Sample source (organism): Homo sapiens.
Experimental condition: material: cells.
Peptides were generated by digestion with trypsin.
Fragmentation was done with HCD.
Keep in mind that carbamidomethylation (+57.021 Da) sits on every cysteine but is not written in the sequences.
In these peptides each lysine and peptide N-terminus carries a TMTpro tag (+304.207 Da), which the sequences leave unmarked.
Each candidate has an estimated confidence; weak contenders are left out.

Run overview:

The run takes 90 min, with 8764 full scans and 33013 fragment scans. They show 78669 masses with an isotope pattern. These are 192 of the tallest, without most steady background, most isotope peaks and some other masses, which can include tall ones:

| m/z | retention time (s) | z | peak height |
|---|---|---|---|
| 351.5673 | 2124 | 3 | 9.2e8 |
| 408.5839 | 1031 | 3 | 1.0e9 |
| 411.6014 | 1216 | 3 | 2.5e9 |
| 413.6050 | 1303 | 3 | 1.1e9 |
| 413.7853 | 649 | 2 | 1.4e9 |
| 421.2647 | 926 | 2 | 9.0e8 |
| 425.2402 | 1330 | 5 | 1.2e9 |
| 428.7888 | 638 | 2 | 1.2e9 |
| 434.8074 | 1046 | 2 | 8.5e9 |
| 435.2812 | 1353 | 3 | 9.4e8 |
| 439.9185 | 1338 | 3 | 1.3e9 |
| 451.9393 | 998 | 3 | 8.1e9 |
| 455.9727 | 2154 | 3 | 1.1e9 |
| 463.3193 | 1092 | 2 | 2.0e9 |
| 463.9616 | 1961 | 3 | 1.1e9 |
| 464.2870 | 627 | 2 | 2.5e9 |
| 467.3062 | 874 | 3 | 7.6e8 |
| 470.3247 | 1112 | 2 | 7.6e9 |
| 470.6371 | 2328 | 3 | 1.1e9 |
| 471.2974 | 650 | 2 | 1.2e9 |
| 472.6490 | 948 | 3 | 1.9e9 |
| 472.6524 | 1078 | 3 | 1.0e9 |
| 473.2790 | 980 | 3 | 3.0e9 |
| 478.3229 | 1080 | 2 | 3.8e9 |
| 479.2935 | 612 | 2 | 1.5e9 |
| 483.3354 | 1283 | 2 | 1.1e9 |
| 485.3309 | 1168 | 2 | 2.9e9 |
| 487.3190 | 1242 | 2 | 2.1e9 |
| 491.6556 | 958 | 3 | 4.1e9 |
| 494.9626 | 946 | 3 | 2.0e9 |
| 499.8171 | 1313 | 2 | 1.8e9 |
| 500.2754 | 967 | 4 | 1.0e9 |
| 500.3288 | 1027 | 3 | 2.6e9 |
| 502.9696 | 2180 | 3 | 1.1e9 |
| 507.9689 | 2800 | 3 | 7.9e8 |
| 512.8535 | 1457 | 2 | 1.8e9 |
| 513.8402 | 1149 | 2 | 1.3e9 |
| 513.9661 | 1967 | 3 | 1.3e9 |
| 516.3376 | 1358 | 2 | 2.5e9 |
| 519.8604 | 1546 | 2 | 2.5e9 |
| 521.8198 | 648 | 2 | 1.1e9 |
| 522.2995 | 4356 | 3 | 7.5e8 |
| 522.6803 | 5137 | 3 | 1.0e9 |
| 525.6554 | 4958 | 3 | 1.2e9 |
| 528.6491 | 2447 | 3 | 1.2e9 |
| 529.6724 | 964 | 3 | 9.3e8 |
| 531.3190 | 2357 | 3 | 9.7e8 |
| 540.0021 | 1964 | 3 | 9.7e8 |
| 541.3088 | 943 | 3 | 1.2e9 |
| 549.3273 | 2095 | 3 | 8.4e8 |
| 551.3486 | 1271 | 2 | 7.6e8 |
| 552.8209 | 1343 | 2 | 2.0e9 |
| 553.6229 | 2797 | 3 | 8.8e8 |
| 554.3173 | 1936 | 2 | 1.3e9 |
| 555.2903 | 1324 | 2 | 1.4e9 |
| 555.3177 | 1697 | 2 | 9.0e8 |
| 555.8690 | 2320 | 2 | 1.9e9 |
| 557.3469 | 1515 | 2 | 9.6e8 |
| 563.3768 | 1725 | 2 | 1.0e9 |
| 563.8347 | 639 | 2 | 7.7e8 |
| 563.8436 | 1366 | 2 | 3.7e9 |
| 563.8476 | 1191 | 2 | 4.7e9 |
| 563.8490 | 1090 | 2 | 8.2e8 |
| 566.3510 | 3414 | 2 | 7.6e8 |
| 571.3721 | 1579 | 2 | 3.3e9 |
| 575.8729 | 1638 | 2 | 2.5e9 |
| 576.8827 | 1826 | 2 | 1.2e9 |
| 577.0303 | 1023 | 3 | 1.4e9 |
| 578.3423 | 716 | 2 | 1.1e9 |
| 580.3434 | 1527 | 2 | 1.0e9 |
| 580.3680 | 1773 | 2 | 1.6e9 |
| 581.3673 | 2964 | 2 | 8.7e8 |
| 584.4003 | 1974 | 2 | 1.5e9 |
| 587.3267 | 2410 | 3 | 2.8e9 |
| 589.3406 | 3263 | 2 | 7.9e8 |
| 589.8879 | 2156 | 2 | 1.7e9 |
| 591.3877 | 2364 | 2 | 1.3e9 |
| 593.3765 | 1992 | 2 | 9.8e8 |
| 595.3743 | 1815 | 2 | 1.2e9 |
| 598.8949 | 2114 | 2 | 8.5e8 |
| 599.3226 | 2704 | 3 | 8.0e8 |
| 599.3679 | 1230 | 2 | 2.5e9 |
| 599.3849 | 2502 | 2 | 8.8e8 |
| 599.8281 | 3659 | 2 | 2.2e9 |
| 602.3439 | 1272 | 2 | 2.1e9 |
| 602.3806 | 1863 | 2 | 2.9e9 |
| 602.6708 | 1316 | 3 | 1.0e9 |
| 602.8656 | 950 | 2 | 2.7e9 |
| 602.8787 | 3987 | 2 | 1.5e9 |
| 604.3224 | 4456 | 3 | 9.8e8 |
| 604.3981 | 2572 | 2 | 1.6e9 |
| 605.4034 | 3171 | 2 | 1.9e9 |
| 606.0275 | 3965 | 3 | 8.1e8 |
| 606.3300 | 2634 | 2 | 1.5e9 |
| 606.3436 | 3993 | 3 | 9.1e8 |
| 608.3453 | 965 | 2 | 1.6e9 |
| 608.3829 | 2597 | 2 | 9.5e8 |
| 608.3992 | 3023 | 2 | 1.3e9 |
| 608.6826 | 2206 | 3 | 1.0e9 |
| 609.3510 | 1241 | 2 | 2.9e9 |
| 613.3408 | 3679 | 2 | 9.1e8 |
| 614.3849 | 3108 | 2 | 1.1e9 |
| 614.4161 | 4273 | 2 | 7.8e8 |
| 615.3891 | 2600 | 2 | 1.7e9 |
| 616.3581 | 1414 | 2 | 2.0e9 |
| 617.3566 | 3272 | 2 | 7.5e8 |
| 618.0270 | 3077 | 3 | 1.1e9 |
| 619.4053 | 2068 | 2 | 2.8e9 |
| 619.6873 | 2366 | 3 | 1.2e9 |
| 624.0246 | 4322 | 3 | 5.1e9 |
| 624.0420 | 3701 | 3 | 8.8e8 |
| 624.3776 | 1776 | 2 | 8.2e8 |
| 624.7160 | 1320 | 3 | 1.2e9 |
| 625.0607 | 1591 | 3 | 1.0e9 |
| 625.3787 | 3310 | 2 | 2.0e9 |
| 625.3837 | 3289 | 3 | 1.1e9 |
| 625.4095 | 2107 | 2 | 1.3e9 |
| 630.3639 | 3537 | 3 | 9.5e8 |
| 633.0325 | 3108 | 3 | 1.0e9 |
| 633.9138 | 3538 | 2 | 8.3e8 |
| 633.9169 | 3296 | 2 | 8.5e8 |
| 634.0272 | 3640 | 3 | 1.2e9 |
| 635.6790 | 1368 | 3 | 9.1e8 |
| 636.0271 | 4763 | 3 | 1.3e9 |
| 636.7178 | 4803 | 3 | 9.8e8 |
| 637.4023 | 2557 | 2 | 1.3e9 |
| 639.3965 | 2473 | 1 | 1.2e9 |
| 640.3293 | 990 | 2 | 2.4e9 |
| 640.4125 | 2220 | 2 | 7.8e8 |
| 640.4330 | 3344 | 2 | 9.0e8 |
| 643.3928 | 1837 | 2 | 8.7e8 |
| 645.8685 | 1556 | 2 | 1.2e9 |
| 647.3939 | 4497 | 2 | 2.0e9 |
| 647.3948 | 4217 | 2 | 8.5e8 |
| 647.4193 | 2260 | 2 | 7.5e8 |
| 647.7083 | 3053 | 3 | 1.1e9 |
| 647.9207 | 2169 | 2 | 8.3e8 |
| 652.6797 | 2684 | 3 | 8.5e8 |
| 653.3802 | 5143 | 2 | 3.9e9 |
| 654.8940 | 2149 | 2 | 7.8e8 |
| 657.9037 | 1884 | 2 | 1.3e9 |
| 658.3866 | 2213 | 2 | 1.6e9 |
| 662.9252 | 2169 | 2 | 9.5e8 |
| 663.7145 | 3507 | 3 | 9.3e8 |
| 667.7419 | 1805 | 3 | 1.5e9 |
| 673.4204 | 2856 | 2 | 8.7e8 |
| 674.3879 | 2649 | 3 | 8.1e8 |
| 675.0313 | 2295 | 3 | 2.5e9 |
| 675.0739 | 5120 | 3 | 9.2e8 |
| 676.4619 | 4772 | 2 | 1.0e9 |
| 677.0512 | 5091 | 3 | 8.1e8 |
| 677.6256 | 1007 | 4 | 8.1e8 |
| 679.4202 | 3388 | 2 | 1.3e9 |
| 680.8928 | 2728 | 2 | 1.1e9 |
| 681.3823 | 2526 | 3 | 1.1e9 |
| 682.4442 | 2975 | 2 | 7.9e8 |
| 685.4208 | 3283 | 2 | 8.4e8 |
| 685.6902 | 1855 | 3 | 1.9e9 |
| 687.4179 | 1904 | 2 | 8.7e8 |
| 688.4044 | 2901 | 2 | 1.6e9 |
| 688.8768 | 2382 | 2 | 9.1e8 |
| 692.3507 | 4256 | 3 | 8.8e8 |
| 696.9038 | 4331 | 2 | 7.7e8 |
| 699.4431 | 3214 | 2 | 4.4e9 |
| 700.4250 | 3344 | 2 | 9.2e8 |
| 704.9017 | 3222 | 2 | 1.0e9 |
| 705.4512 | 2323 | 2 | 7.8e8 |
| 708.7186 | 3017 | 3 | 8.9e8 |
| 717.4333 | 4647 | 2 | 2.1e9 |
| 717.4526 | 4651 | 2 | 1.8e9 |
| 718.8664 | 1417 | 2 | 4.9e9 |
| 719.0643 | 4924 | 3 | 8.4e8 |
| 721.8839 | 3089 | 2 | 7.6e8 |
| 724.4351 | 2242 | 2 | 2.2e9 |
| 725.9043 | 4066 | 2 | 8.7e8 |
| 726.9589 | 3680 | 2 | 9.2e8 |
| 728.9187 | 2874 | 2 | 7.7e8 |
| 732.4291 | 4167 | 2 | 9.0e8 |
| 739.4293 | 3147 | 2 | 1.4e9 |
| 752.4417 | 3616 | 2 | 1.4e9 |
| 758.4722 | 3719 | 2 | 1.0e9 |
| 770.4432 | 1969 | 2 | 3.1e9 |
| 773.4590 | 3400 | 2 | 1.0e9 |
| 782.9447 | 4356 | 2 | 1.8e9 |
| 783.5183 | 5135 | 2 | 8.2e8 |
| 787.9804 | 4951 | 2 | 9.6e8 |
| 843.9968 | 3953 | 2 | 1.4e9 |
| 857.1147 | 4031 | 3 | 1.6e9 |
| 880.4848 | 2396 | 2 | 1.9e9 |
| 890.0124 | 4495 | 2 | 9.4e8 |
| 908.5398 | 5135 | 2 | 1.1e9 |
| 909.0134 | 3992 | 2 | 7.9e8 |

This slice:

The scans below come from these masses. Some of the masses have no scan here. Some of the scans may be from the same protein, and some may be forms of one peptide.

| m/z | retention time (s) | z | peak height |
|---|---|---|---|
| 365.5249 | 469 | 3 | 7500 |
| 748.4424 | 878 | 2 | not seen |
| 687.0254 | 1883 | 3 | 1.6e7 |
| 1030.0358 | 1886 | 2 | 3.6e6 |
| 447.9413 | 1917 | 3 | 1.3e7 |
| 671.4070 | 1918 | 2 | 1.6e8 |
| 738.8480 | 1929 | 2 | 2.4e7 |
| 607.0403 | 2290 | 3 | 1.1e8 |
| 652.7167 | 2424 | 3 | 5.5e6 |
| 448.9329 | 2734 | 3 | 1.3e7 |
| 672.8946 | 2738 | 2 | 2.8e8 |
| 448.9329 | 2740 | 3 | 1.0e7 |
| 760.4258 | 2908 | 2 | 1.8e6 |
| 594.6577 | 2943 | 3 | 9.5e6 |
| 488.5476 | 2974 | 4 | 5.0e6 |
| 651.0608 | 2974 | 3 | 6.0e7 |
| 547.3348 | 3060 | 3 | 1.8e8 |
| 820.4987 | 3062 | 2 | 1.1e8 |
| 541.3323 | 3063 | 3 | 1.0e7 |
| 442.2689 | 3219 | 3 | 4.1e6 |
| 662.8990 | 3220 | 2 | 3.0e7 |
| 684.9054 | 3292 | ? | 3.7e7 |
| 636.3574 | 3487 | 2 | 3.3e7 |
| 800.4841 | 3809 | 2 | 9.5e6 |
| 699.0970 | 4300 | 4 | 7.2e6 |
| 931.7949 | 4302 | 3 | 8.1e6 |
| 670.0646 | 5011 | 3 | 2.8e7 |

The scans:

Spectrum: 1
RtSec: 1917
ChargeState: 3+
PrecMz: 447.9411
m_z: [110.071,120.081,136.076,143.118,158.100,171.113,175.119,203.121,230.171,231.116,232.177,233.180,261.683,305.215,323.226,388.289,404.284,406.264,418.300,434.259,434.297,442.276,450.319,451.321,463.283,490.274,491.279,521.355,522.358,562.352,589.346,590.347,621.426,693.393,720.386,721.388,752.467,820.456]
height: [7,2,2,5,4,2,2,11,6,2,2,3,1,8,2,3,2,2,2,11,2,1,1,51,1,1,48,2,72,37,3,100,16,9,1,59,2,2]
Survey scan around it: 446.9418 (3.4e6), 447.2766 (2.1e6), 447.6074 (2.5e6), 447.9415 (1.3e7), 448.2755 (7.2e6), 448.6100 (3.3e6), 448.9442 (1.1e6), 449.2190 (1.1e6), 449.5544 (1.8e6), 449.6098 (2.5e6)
Possible sequences: {"EGVMVAK": 0.98}
Source protein: Plectin (PLEC, Q15149) (or a close relative)
Marked peaks:
internal VA-CO: 143.118
internal VA: 171.113
internal VM-CO: 203.121
internal VM: 231.116
y(2)++: 261.683
cleaved tag: 305.215
a(1)+: 406.264
b(1)+: 434.259
y(1)-NH3+: 434.297
y(1)+: 451.321
a(2)+: 463.283
b(2)+: 491.279
y(2)+: 522.358
a(3)+: 562.352
b(3)+: 590.347
y(3)+: 621.426
a(4)+: 693.393
b(4)+: 721.388
y(4)+: 752.467
b(5)+: 820.456

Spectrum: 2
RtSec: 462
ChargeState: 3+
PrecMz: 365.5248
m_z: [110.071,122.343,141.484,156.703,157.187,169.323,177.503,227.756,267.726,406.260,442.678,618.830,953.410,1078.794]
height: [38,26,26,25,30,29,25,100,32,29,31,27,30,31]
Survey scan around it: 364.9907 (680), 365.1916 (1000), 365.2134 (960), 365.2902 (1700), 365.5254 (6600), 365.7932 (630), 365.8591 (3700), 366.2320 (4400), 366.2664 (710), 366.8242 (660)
Possible sequences: no peptide assigned

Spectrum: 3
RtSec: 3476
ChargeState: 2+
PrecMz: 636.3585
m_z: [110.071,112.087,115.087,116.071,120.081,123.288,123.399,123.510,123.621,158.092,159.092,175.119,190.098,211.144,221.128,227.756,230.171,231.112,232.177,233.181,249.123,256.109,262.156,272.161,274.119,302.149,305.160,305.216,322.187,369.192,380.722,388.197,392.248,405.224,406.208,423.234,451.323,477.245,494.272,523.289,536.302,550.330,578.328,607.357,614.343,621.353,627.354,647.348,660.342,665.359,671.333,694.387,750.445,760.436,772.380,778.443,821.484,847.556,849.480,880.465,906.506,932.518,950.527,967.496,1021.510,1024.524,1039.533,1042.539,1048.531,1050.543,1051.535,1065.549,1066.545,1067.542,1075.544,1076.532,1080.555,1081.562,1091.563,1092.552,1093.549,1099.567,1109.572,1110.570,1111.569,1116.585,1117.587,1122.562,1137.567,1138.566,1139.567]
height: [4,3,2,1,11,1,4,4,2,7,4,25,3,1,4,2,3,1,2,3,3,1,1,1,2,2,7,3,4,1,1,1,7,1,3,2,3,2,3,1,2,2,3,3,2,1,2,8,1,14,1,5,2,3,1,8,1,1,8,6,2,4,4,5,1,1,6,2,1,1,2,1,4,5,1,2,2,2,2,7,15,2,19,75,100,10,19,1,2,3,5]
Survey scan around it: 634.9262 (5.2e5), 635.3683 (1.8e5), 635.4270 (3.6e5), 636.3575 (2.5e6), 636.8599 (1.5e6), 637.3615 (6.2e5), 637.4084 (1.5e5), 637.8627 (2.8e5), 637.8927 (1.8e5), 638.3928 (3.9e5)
Possible sequences: {"SWSLATFR": 0.99}
Source protein: Plectin (PLEC, Q15149)
Marked peaks:
Imm-R-NH3: 112.087
Imm-F: 120.081
y(1)-NH3+: 158.092
Imm-W: 159.092
y(1)+: 175.119
internal SLA: 272.161
y(2)-NH3+: 305.160
cleaved tag: 305.216
y(2)+: 322.187
b(1)+: 392.248
y(3)-H2O+: 405.224
y(3)-NH3+: 406.208
y(3)+: 423.234
y(4)-NH3+: 477.245
y(4)+: 494.272
a(2)+: 550.330
b(2)+: 578.328
y(5)+: 607.357
parent-H2O++: 627.354
b(3)-H2O+: 647.348
b(3)+: 665.359
y(6)+: 694.387
a(4)+: 750.445
b(4)-H2O+: 760.436
b(4)+: 778.443
a(5)+: 821.484
b(5)+: 849.480
y(7)+: 880.465
b(6)-H2O+: 932.518
b(6)+: 950.527

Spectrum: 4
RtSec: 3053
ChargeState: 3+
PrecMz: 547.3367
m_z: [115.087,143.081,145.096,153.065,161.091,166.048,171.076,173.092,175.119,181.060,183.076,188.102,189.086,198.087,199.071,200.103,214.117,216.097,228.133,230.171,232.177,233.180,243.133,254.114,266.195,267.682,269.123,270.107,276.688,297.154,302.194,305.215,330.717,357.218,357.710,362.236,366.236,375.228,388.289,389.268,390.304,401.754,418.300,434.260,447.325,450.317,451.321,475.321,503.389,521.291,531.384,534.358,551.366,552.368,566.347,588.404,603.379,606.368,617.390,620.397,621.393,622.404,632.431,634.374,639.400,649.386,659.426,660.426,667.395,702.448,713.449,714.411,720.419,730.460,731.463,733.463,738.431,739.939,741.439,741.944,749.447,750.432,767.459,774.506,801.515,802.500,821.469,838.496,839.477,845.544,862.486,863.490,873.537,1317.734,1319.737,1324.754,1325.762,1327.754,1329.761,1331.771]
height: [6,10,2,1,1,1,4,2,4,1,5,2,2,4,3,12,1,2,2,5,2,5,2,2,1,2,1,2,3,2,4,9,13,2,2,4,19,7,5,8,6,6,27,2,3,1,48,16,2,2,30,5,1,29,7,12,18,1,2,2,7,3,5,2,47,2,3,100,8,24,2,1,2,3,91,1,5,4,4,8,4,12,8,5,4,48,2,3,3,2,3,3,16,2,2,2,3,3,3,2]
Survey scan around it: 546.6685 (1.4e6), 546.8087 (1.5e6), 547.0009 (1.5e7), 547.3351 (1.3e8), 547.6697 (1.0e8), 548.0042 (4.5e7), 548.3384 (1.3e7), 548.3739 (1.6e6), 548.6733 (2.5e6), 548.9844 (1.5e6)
Possible sequences: {"LLEAAAQSTK": 0.99}
Source protein: Plectin (PLEC, Q15149)
Marked peaks:
internal AA-CO: 115.087
internal AA: 143.081
internal ST-CO: 161.091
internal ST-H2O: 171.076
internal QS-CO: 188.102
internal ST: 189.086
internal QS-H2O: 198.087
internal AQ: 200.103
internal AAA: 214.117
internal QS: 216.097
internal LE: 243.133
y(2)-H2O++: 267.682
y(2)++: 276.688
cleaved tag: 305.215
y(4)-H2O++: 375.228
a(1)+: 390.304
b(1)+: 418.300
y(1)+: 451.321
a(2)+: 503.389
b(2)+: 531.384
y(2)-H2O+: 534.358
y(2)+: 552.368
y(3)-H2O+: 621.393
a(3)+: 632.431
y(3)+: 639.400
b(3)+: 660.426
b(4)-H2O+: 713.449
b(4)+: 731.463
y(4)-H2O+: 749.447
y(4)-NH3+: 750.432
y(4)+: 767.459
a(5)+: 774.506
b(5)+: 802.500
y(5)-NH3+: 821.469
y(5)+: 838.496
a(6)+: 845.544
b(6)+: 873.537

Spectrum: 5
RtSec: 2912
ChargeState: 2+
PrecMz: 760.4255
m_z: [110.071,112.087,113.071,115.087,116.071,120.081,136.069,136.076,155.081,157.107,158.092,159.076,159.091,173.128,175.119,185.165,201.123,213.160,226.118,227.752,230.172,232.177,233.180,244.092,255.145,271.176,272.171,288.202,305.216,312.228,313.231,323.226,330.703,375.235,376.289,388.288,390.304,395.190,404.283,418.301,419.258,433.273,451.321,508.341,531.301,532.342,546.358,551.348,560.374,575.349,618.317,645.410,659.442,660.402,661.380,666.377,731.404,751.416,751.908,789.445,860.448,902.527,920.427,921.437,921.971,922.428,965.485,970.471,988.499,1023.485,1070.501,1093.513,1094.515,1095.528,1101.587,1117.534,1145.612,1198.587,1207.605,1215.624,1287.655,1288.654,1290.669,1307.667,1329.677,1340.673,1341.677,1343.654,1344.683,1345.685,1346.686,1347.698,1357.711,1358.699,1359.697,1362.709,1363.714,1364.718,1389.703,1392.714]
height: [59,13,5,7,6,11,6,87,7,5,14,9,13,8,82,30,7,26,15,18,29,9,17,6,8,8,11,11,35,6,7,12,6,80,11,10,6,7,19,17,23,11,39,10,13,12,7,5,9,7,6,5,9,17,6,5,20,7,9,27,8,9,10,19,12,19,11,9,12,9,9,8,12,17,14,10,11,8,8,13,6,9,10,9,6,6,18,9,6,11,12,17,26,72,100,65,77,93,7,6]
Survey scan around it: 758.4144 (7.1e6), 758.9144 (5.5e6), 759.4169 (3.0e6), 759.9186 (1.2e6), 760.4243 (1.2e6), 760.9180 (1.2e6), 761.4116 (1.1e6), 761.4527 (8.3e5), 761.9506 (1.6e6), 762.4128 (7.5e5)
Possible sequences: {"NLQELQDSIR": 0.99}
Source protein: Centrosomal protein of 120 kDa (CEP120, Q8N960)
Marked peaks:
Imm-R-NH3: 112.087
y(1)-H2O+: 157.107
y(1)-NH3+: 158.092
y(1)+: 175.119
y(2)-NH3+: 271.176
y(2)+: 288.202
cleaved tag: 305.216
y(3)+: 375.235
b(1)+: 419.258
b(2)+: 532.342
y(5)+: 618.317
b(3)+: 660.402
y(6)+: 731.404
parent-H2O++: 751.416
parent-NH3++: 751.908
b(4)+: 789.445
y(7)+: 860.448
b(5)+: 902.527
y(8)+: 988.499
y(9)+: 1101.587
b(7)+: 1145.612
b(8)-NH3+: 1215.624

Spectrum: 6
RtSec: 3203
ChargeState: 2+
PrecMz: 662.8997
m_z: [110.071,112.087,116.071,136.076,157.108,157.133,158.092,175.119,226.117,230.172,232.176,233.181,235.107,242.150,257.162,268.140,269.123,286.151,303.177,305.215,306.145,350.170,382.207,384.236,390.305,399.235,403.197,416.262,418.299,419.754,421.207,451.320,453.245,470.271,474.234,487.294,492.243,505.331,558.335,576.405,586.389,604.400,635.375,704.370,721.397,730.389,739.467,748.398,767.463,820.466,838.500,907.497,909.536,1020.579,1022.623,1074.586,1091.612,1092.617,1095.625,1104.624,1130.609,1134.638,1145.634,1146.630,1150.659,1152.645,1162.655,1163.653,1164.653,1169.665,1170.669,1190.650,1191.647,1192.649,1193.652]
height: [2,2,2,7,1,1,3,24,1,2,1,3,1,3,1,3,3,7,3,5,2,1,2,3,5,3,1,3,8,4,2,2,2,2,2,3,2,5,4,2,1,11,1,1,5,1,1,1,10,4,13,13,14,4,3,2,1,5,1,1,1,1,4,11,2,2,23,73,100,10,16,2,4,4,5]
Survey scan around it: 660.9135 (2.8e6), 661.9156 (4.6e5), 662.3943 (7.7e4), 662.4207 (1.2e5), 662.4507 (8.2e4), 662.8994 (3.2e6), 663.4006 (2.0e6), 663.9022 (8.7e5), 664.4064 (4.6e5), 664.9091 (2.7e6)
Possible sequences: {"LSVYAALQR": 0.99}
Source protein: Plectin (PLEC, Q15149)
Marked peaks:
Imm-R-NH3: 112.087
Imm-Y: 136.076
y(1)-H2O+: 157.108
y(1)-NH3+: 158.092
y(1)+: 175.119
y(2)-NH3+: 286.151
y(2)+: 303.177
cleaved tag: 305.215
internal YAA: 306.145
internal SVY: 350.170
a(1)+: 390.305
y(3)-NH3+: 399.235
y(3)+: 416.262
b(1)+: 418.299
internal SVYA: 421.207
y(4)-NH3+: 470.271
y(4)+: 487.294
b(2)+: 505.331
y(5)+: 558.335
a(3)+: 576.405
b(3)-H2O+: 586.389
b(3)+: 604.400
y(6)-NH3+: 704.370
y(6)+: 721.397
a(4)+: 739.467
b(4)+: 767.463
y(7)+: 820.466
b(5)+: 838.500
y(8)+: 907.497
b(6)+: 909.536
b(7)+: 1022.623

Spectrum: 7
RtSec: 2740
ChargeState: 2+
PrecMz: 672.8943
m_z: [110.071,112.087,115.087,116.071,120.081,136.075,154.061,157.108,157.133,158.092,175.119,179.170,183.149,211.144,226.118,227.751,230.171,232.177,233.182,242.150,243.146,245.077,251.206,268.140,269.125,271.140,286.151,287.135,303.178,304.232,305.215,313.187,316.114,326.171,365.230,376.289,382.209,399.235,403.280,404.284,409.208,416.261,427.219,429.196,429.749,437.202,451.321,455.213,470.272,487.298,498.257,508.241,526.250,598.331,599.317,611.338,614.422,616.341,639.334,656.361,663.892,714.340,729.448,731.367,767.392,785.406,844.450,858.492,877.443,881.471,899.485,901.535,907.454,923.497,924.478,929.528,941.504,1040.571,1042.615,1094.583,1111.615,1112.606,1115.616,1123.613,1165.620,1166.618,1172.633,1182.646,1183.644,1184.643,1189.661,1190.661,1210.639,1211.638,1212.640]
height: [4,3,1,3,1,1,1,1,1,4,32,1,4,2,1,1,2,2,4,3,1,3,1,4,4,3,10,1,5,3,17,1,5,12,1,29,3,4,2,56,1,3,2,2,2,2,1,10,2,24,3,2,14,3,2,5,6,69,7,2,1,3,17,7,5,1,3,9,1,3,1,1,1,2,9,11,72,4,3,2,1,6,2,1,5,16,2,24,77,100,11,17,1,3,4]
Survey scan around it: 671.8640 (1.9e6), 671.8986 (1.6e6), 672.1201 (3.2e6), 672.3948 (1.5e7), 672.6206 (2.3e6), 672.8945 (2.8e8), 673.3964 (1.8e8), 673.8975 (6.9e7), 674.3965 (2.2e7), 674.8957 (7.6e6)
Possible sequences: {"VPLDEALQR": 0.99}
Source protein: Plectin (PLEC, Q15149)
Marked peaks:
Imm-R-NH3: 112.087
y(1)-H2O+: 157.108
y(1)-NH3+: 158.092
y(1)+: 175.119
internal PL-CO: 183.149
internal PL: 211.144
internal LQ: 242.150
internal DE: 245.077
y(2)-NH3+: 286.151
y(2)+: 303.178
cleaved tag: 305.215
internal ALQ: 313.187
internal DEA: 316.114
internal PLD: 326.171
a(1)+: 376.289
y(3)-NH3+: 399.235
b(1)+: 404.284
y(3)+: 416.261
internal LDEA: 429.196
internal PLDE: 455.213
y(4)-NH3+: 470.272
y(4)+: 487.298
internal PLDEA: 526.250
y(5)-H2O+: 598.331
y(5)-NH3+: 599.317
b(3)+: 614.422
y(5)+: 616.341
internal PLDEAL: 639.334
parent-H2O++: 663.892
y(6)-NH3+: 714.340
b(4)+: 729.448
y(6)+: 731.367
y(7)+: 844.450
b(5)+: 858.492
a(6)+: 901.535
y(8)-H2O+: 923.497
y(8)-NH3+: 924.478
b(6)+: 929.528
y(8)+: 941.504
b(7)+: 1042.615

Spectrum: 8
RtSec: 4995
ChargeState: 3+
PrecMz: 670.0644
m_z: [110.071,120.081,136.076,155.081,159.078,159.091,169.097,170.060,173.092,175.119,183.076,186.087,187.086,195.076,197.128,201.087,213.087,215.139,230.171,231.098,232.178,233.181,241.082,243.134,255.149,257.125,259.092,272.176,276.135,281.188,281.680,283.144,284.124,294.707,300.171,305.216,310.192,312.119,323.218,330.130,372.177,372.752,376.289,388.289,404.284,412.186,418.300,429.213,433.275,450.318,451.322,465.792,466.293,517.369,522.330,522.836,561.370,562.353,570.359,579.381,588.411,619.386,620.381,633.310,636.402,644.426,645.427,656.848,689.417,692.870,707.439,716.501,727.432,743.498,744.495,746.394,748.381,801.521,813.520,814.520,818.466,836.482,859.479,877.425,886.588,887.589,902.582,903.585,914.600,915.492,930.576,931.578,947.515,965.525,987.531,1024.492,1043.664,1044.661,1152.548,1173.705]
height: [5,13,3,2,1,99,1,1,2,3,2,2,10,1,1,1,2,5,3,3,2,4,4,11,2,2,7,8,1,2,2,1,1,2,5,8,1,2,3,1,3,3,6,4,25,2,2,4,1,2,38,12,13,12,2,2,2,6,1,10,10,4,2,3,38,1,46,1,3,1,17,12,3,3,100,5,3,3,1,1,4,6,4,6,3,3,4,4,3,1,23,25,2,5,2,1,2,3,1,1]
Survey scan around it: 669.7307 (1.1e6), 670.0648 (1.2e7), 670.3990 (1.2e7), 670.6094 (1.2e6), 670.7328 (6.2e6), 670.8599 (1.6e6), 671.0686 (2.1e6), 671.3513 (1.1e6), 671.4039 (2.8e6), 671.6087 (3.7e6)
Possible sequences: {"VIAGVWLEEAGQK": 0.99}
Source protein: Plectin (PLEC, Q15149)
Marked peaks:
Imm-W: 159.091
internal EA-CO: 173.092
internal EA-H2O: 183.076
internal GQ: 186.087
internal EA: 201.087
internal LE-CO: 215.139
internal EE-CO: 231.098
internal EE-H2O: 241.082
internal LE: 243.134
internal AGQ: 257.125
internal EE: 259.092
internal WL-CO: 272.176
y(2)-NH3++: 281.680
internal WL: 300.171
cleaved tag: 305.216
y(3)-NH3++: 310.192
internal EEA-H2O: 312.119
internal EEA: 330.130
internal LEE: 372.177
a(1)+: 376.289
b(1)+: 404.284
internal WLE: 429.213
y(1)+: 451.322
b(2)+: 517.369
y(2)-H2O+: 561.370
y(2)-NH3+: 562.353
y(2)+: 579.381
b(3)+: 588.411
y(3)+: 636.402
b(4)+: 645.427
y(4)+: 707.439
a(5)+: 716.501
b(5)+: 744.495
y(5)-H2O+: 818.466
y(5)+: 836.482
a(6)+: 902.582
a(6)+ isotope: 903.585
b(6)+: 930.576
b(6)+ isotope: 931.578
y(6)-H2O+: 947.515
y(6)+: 965.525
b(7)+: 1043.664

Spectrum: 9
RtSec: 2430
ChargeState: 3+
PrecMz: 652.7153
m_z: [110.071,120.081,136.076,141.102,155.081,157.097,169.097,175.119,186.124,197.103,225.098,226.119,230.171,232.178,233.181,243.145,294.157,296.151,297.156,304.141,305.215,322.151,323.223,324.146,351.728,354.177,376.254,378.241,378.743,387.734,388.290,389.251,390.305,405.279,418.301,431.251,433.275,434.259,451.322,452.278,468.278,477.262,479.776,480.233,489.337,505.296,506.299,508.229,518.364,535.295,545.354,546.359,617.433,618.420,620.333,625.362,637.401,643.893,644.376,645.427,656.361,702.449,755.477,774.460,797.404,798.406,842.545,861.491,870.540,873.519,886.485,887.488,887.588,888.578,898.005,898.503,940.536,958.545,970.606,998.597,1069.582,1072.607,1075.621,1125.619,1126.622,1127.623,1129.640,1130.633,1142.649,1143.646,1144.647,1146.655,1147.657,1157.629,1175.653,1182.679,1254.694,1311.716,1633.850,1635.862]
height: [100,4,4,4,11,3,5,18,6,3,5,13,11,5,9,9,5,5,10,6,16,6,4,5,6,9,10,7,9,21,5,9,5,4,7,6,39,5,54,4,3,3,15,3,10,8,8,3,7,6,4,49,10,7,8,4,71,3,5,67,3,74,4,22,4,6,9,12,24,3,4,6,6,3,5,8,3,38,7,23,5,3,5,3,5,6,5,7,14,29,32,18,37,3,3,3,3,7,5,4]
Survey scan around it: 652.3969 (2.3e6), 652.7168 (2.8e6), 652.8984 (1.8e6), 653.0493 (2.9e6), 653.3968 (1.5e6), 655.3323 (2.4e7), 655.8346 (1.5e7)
Possible sequences: {"QLVGPAQPSHWK": 0.99}
Source protein: Plectin (PLEC, Q15149)
Marked peaks:
Imm-H: 110.071
internal PA-CO: 141.102
internal GP: 155.081
internal VG: 157.097
internal PA: 169.097
internal SH-CO: 197.103
internal SH: 225.098
internal QP: 226.119
internal HW-CO: 296.151
internal PAQ: 297.156
internal PSH-H2O: 304.141
cleaved tag: 305.215
internal PSH: 322.151
internal HW: 324.146
internal GPAQ: 354.177
y(3)++: 387.734
a(1)+: 405.279
y(4)++: 431.251
b(1)+: 433.275
y(1)+: 451.322
y(5)++: 479.776
internal PSHW: 508.229
a(2)+: 518.364
y(6)-NH3++: 535.295
b(2)+: 546.359
a(3)+: 617.433
y(2)+: 637.401
b(3)+: 645.427
y(9)++: 656.361
b(4)+: 702.449
y(3)+: 774.460
a(6)+: 842.545
y(4)+: 861.491
b(6)+: 870.540
y(5)-H2O+: 940.536
y(5)+: 958.545
a(7)+: 970.606
b(7)+: 998.597
y(6)-NH3+: 1069.582
b(9)+: 1182.679
y(8)+: 1254.694
y(9)+: 1311.716

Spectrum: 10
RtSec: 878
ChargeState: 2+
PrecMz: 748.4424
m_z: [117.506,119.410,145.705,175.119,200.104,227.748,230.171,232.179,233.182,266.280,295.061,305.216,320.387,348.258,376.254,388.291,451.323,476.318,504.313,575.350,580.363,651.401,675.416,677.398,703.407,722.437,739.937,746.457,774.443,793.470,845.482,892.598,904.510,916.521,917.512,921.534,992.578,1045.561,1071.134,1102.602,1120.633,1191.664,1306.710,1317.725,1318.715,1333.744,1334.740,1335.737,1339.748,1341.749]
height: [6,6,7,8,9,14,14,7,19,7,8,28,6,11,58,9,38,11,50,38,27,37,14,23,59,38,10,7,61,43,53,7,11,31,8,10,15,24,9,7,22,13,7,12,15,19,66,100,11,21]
Possible sequences: {"AQAQAAAEK": 0.99}
Source protein: Plectin (PLEC, Q15149)
Marked peaks:
internal QA: 200.104
cleaved tag: 305.216
a(1)+: 348.258
b(1)+: 376.254
y(1)+: 451.323
a(2)+: 476.318
b(2)+: 504.313
b(3)+: 575.350
y(2)+: 580.363
y(3)+: 651.401
a(4)+: 675.416
b(4)+: 703.407
y(4)+: 722.437
parent-NH3++: 739.937
b(5)+: 774.443
y(5)+: 793.470
b(6)+: 845.482
y(6)-NH3+: 904.510
b(7)+: 916.521
y(6)+: 921.534
y(7)+: 992.578
b(8)+: 1045.561
y(8)+: 1120.633

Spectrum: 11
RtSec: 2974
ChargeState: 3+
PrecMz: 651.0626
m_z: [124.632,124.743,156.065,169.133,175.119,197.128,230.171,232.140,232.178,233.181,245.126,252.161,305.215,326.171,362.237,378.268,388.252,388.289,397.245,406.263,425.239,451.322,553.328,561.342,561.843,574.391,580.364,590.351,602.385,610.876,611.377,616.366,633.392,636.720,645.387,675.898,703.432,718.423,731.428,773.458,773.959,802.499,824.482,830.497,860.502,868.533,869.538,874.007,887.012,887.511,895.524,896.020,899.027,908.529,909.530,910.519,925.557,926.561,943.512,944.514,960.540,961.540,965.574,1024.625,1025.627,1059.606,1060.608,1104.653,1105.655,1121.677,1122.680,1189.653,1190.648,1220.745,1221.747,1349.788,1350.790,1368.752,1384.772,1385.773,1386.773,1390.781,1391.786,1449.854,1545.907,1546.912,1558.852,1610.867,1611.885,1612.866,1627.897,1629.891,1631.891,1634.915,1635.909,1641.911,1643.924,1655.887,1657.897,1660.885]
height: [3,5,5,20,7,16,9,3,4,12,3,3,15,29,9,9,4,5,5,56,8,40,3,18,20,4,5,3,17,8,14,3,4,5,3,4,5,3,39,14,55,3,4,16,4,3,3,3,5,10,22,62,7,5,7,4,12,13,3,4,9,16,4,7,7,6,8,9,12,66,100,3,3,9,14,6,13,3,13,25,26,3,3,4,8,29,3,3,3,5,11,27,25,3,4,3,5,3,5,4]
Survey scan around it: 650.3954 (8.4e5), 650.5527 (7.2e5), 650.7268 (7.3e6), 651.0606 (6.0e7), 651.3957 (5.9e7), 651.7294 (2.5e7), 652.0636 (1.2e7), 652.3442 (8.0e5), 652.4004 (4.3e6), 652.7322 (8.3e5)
Possible sequences: {"TPVEVPVGGFKGR": 0.99}
Source protein: Plectin (PLEC, Q15149)
Marked peaks:
y(1)+: 175.119
y(2)+: 232.140
cleaved tag: 305.215
internal PVE: 326.171
a(1)+: 378.268
b(1)+: 406.263
internal PVEV: 425.239
y(8)++: 561.342
y(8)++ isotope: 561.843
a(3)+: 574.391
b(3)+: 602.385
y(9)++: 610.876
parent-NH3+++: 645.387
a(4)+: 703.432
b(4)+: 731.428
y(12)++: 773.458
a(5)+: 802.499
b(5)+: 830.497
y(5)+: 868.533
y(5)+ isotope: 869.538
y(6)-NH3+: 908.529
b(6)-H2O+: 909.530
y(6)+: 925.557
y(6)+ isotope: 926.561
y(7)+: 1024.625
y(7)+ isotope: 1025.627
y(8)-NH3+: 1104.653
y(8)-NH3+ isotope: 1105.655
y(8)+: 1121.677
y(9)+: 1220.745
y(10)+: 1349.788
y(12)+: 1545.907

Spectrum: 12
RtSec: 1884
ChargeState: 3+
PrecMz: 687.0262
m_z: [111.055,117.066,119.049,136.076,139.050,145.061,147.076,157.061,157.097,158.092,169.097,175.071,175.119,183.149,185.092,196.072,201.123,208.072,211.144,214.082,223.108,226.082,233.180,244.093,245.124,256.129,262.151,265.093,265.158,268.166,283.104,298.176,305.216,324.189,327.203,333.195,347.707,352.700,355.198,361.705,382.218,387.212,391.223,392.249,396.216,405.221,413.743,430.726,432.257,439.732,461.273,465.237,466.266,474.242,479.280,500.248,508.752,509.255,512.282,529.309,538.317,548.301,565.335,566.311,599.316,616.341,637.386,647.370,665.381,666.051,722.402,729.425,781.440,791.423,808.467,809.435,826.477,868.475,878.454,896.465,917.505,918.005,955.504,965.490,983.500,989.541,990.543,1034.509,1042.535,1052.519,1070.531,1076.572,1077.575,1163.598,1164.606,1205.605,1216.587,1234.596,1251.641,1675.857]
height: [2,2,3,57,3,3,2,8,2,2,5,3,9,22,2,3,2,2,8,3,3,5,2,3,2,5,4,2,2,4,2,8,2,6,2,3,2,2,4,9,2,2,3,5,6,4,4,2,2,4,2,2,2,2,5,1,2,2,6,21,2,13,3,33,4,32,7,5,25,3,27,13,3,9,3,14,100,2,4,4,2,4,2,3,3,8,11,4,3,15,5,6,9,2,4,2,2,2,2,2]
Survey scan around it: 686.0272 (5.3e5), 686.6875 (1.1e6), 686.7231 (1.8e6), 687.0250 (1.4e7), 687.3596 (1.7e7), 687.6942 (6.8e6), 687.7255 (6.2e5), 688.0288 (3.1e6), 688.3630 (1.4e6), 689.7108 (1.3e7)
Possible sequences: {"SSSVGSSSSYPISPAVSR": 0.99}
Source protein: Plectin (PLEC, Q15149)
Marked peaks:
internal GS-CO: 117.066
Imm-Y: 136.076
internal GS: 145.061
internal SS-CO: 147.076
internal SS-H2O: 157.061
internal VG: 157.097
y(1)-NH3+: 158.092
internal PA: 169.097
internal SS: 175.071
y(1)+: 175.119
internal PI-CO: 183.149
internal SP: 185.092
internal IS: 201.123
internal PI: 211.144
y(2)-NH3+: 245.124
internal SPA: 256.129
y(2)+: 262.151
y(5)++: 265.158
internal PAV: 268.166
internal PIS: 298.176
cleaved tag: 305.216
internal SPAV: 355.198
b(1)+: 392.249
y(8)++: 413.743
y(4)+: 432.257
b(2)-H2O+: 461.273
internal PISPA: 466.266
b(2)+: 479.280
y(5)-NH3+: 512.282
y(5)+: 529.309
a(3)+: 538.317
b(3)-H2O+: 548.301
internal PISPAV: 565.335
b(3)+: 566.311
y(6)-NH3+: 599.316
y(6)+: 616.341
a(4)+: 637.386
b(4)-H2O+: 647.370
b(4)+: 665.381
b(5)+: 722.402
y(7)+: 729.425
a(6)+: 781.440
b(6)-H2O+: 791.423
y(8)-H2O+: 808.467
b(6)+: 809.435
y(8)+: 826.477
a(7)+: 868.475
b(7)-H2O+: 878.454
b(7)+: 896.465
a(8)+: 955.504
b(8)-H2O+: 965.490
b(8)+: 983.500
y(9)+: 989.541
a(9)+: 1042.535
b(9)-H2O+: 1052.519
b(9)+: 1070.531
y(10)+: 1076.572
y(11)+: 1163.598

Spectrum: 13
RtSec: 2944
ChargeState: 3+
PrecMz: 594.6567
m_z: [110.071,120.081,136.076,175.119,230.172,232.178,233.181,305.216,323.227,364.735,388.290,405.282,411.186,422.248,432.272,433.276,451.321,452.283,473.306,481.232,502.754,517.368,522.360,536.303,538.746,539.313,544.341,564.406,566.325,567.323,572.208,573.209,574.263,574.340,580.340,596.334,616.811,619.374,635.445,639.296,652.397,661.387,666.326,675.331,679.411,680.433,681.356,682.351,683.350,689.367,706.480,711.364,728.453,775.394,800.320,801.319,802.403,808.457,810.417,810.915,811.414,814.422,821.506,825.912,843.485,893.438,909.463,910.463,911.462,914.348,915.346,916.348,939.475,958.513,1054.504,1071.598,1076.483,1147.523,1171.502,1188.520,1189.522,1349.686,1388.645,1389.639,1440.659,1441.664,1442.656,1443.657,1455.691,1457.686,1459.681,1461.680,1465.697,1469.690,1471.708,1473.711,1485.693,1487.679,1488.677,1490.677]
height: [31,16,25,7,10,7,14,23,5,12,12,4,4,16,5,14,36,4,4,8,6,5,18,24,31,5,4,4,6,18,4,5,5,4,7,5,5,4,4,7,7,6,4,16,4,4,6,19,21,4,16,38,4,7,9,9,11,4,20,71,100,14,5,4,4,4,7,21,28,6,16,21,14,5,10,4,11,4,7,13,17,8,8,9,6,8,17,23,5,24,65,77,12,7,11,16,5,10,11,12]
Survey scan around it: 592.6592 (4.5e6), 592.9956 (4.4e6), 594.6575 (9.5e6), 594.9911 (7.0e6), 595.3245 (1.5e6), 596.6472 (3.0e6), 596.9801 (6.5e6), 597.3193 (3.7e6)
Possible sequences: {"QYDIDDAIAK with a sodium ion in place of a proton (+21.982 Da) (unlocalised)": 0.90}
Source protein: Plectin (PLEC, Q15149)
Marked peaks:
Imm-Y: 136.076
cleaved tag: 305.216
a(1)+: 405.282
y(5)++: 422.248
b(1)+: 433.276
y(1)+: 451.321
y(2)+: 522.360
y(7)++: 536.303
b(2)+: 596.334
y(3)+: 635.445
y(4)+: 706.480
b(3)+: 711.364
y(5)+: 843.485
b(5)+: 939.475
y(6)+: 958.513
y(7)+: 1071.598
b(6)+: 1076.483
b(7)+: 1147.523
y(9)+: 1349.686

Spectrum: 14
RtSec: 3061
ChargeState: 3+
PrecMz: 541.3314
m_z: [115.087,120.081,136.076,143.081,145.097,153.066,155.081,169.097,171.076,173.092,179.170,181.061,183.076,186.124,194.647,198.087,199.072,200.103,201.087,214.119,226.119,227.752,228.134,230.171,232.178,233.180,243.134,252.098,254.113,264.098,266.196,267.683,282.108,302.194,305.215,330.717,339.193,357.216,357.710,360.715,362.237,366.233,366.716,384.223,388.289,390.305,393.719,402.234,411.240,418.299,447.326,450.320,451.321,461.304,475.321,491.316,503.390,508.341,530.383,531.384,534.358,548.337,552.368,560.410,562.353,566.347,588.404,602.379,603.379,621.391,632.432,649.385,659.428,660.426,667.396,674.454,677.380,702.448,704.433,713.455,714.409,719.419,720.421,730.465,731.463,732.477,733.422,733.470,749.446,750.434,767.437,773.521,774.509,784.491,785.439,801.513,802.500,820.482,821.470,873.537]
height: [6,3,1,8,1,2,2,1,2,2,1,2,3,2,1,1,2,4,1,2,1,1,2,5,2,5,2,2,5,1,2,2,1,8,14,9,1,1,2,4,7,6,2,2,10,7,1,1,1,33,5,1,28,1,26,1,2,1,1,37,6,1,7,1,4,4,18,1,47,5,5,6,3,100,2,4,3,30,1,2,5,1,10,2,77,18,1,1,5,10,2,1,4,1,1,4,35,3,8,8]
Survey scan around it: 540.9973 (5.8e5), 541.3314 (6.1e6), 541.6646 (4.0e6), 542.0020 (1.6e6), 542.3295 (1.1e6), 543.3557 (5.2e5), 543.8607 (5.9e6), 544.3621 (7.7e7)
Against scan 4, this peptide measures about 18.02 Da lighter. Shared peaks include that scan's b(1)+, b(2)+, b(3)+, b(4)+, b(5)+, b(6)+, y(1)+ and y(2)+. Shifted by that mass: that scan's y(3)+ to 621.391, y(4)+ to 749.446, y(5)+ to 820.482.
Possible sequences: {"LLEAAAQS(-18.01)TK": 0.55, "LLEAAAQST(-18.01)K": 0.35}
Too few site-determining ions to place the modification firmly.
Source protein: Plectin (PLEC, Q15149)
Marked peaks (best match):
internal AA-CO: 115.087
internal AA: 143.081
internal S(-18.01)T-H2O: 153.066
internal S(-18.01)T: 171.076
internal EA-CO: 173.092
internal EA-H2O: 183.076
internal QS(-18.01): 198.087
internal AQ: 200.103
internal EA: 201.087
internal AAA: 214.119
internal LE: 243.134
y(2)-H2O++: 267.683
y(3)-H2O++: 302.194
cleaved tag: 305.215
y(4)-NH3++: 366.716
a(1)+: 390.305
y(5)-NH3++: 402.234
b(1)+: 418.299
y(1)+: 451.321
a(2)+: 503.390
b(2)+: 531.384
y(2)-H2O+: 534.358
y(2)+: 552.368
y(3)-H2O+: 603.379
y(3)+: 621.391
a(3)+: 632.432
b(3)+: 660.426
b(4)-H2O+: 713.455
b(4)+: 731.463
y(4)+: 749.446
a(5)+: 774.509
b(5)-H2O+: 784.491
b(5)+: 802.500
y(5)+: 820.482
b(6)+: 873.537

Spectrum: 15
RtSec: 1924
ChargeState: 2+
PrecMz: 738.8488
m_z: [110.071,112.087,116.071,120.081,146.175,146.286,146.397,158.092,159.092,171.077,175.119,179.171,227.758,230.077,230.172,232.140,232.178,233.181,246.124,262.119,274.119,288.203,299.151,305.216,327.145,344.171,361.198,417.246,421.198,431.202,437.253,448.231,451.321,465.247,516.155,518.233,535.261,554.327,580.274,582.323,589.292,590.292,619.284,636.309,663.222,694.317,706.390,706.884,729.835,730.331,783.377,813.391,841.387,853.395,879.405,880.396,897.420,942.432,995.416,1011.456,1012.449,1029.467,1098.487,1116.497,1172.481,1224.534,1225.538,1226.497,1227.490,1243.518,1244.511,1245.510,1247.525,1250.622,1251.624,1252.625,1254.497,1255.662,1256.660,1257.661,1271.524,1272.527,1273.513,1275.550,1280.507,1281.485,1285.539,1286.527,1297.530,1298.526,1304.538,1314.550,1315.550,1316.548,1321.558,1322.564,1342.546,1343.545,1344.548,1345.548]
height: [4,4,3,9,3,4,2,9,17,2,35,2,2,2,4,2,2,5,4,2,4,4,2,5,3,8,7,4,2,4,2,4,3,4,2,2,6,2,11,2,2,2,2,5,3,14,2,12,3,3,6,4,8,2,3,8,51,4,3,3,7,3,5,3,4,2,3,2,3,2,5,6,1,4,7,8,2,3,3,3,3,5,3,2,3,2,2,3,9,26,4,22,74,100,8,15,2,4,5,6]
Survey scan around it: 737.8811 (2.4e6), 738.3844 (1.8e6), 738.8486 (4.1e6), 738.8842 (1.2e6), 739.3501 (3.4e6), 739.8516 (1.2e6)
Possible sequences: {"CDNFTSSWR": 0.99}
Source protein: Plectin (PLEC, Q15149)
Marked peaks:
Imm-R-NH3: 112.087
Imm-F: 120.081
y(1)-NH3+: 158.092
Imm-W: 159.092
y(1)+: 175.119
cleaved tag: 305.216
y(2)-NH3+: 344.171
y(2)+: 361.198
y(3)-NH3+: 431.202
a(1)+: 437.253
y(3)+: 448.231
b(1)+: 465.247
y(4)-NH3+: 518.233
y(4)+: 535.261
b(2)+: 580.274
y(5)-NH3+: 619.284
y(5)+: 636.309
b(3)+: 694.317
parent-H2O++: 729.835
parent-NH3++: 730.331
y(6)+: 783.377
a(4)+: 813.391
b(4)+: 841.387
y(7)-H2O+: 879.405
y(7)-NH3+: 880.396
y(7)+: 897.420
b(5)+: 942.432
y(8)-NH3+: 995.416
b(6)-H2O+: 1011.456
y(8)+: 1012.449
b(6)+: 1029.467
b(7)-H2O+: 1098.487
b(7)+: 1116.497
b(8)-NH3+: 1285.539

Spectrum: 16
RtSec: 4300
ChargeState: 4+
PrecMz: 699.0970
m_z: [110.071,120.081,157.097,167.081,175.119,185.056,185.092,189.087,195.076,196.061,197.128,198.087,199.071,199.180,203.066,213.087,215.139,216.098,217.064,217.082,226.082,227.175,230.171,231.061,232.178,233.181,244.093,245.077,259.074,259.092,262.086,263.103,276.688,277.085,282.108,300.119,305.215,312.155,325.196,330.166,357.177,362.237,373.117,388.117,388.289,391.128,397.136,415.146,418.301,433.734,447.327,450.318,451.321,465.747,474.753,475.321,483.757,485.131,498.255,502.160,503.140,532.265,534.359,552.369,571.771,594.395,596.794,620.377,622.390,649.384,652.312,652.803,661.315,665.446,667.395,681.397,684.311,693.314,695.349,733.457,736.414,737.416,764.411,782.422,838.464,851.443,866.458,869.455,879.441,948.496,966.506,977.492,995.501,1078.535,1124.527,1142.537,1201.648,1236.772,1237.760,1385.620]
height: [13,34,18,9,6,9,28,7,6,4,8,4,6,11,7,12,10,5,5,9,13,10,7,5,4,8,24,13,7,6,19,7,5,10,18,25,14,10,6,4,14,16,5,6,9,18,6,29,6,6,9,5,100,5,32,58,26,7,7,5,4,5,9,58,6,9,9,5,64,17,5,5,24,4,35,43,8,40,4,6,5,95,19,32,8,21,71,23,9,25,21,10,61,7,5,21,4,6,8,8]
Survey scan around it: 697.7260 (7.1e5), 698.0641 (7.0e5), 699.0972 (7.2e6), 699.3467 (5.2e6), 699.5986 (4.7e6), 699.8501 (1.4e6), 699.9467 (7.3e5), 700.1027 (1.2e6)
Possible sequences: {"GLFDEEM(+15.99)NEILTDPSDDTK": 0.99}
Source protein: Plectin (PLEC, Q15149)
Marked peaks:
Imm-F: 120.081
internal PS-CO: 157.097
internal PS-H2O: 167.081
internal SD-H2O: 185.056
internal PS: 185.092
internal TD-CO: 189.087
internal LT-H2O: 197.128
internal TD-H2O: 199.071
internal IL-CO: 199.180
internal SD: 203.066
internal DP: 213.087
internal LT: 215.139
internal NE-CO: 216.098
internal TD: 217.082
internal NE-H2O: 226.082
internal IL: 227.175
internal DD: 231.061
internal NE: 244.093
internal DE: 245.077
internal EM(+15.99)-H2O: 259.074
internal EE: 259.092
internal M(+15.99)N: 262.086
internal FD: 263.103
y(2)++: 276.688
internal EM(+15.99): 277.085
internal DPS-H2O: 282.108
internal DPS: 300.119
cleaved tag: 305.215
internal LTD-H2O: 312.155
y(3)-H2O++: 325.196
internal LTD: 330.166
internal NEI: 357.177
b(1)+: 362.237
internal EM(+15.99)N-H2O: 373.117
internal EM(+15.99)N: 391.128
internal DPSD: 415.146
a(2)+: 447.327
y(1)+: 451.321
y(6)-H2O++: 474.753
b(2)+: 475.321
y(6)++: 483.757
y(7)-H2O++: 532.265
y(2)-H2O+: 534.359
y(2)+: 552.369
a(3)+: 594.395
b(3)+: 622.390
y(3)-H2O+: 649.384
y(3)+: 667.395
b(4)+: 737.416
y(4)-H2O+: 764.411
y(4)+: 782.422
a(5)+: 838.464
y(5)-H2O+: 851.443
b(5)+: 866.458
y(5)+: 869.455
y(6)-H2O+: 948.496
y(6)+: 966.506
b(6)-H2O+: 977.492
b(6)+: 995.501
b(7)-CH4SO+: 1078.535
b(7)-H2O+: 1124.527
b(7)+: 1142.537
b(9)+: 1385.620

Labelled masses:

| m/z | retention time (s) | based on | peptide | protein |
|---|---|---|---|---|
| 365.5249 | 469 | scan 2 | unknown | - |
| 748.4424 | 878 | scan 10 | AQAQAAAEK | PLEC |
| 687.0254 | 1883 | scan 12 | SSSVGSSSSYPISPAVSR | PLEC |
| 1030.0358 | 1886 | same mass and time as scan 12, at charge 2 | SSSVGSSSSYPISPAVSR | PLEC |
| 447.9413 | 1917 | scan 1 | EGVMVAK | PLEC (or a close relative) |
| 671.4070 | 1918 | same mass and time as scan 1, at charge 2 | EGVMVAK | PLEC (or a close relative) |
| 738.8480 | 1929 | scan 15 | CDNFTSSWR | PLEC |
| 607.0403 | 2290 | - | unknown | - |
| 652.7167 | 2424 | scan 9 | QLVGPAQPSHWK | PLEC |
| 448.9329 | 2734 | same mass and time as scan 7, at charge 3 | VPLDEALQR | PLEC |
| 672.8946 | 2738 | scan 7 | VPLDEALQR | PLEC |
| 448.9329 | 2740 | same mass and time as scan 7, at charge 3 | VPLDEALQR | PLEC |
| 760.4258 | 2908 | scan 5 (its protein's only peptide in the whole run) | NLQELQDSIR | CEP120 (rests on one peptide) |
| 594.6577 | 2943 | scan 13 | QYDIDDAIAK plus a sodium ion in place of a proton (+21.982 Da), site not determined | PLEC |
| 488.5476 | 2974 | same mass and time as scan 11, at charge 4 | TPVEVPVGGFKGR | PLEC |
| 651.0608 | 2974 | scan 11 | TPVEVPVGGFKGR | PLEC |
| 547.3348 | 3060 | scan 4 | LLEAAAQSTK | PLEC |
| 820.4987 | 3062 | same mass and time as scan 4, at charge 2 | LLEAAAQSTK | PLEC |
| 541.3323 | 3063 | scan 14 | LLEAAAQS(-18.01)TK (site uncertain) | PLEC |
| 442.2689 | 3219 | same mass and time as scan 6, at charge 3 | LSVYAALQR | PLEC |
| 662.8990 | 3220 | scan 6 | LSVYAALQR | PLEC |
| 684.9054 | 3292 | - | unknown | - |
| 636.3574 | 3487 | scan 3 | SWSLATFR | PLEC |
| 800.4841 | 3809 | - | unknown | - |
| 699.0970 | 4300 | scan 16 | GLFDEEM(+15.99)NEILTDPSDDTK | PLEC |
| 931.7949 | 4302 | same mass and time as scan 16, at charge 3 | GLFDEEM(+15.99)NEILTDPSDDTK | PLEC |
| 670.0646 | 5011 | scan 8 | VIAGVWLEEAGQK | PLEC |

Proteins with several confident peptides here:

- Scans 1, 3, 4, 6, 7, 8, 9, 10, 11, 12, 13, 14, 15 and 16: 13 peptides of Plectin (PLEC, Q15149). These scans cover residues 22-28, 317-325, 966-977, 1045-1052, 2266-2274, 2847-2855, 3162-3174, 3374-3386, 4207-4225, 4339-4348, 4384-4401, 4543-4551 and 4600-4609 of its 4684 residues. 1 of the peptides could also come from a close relative.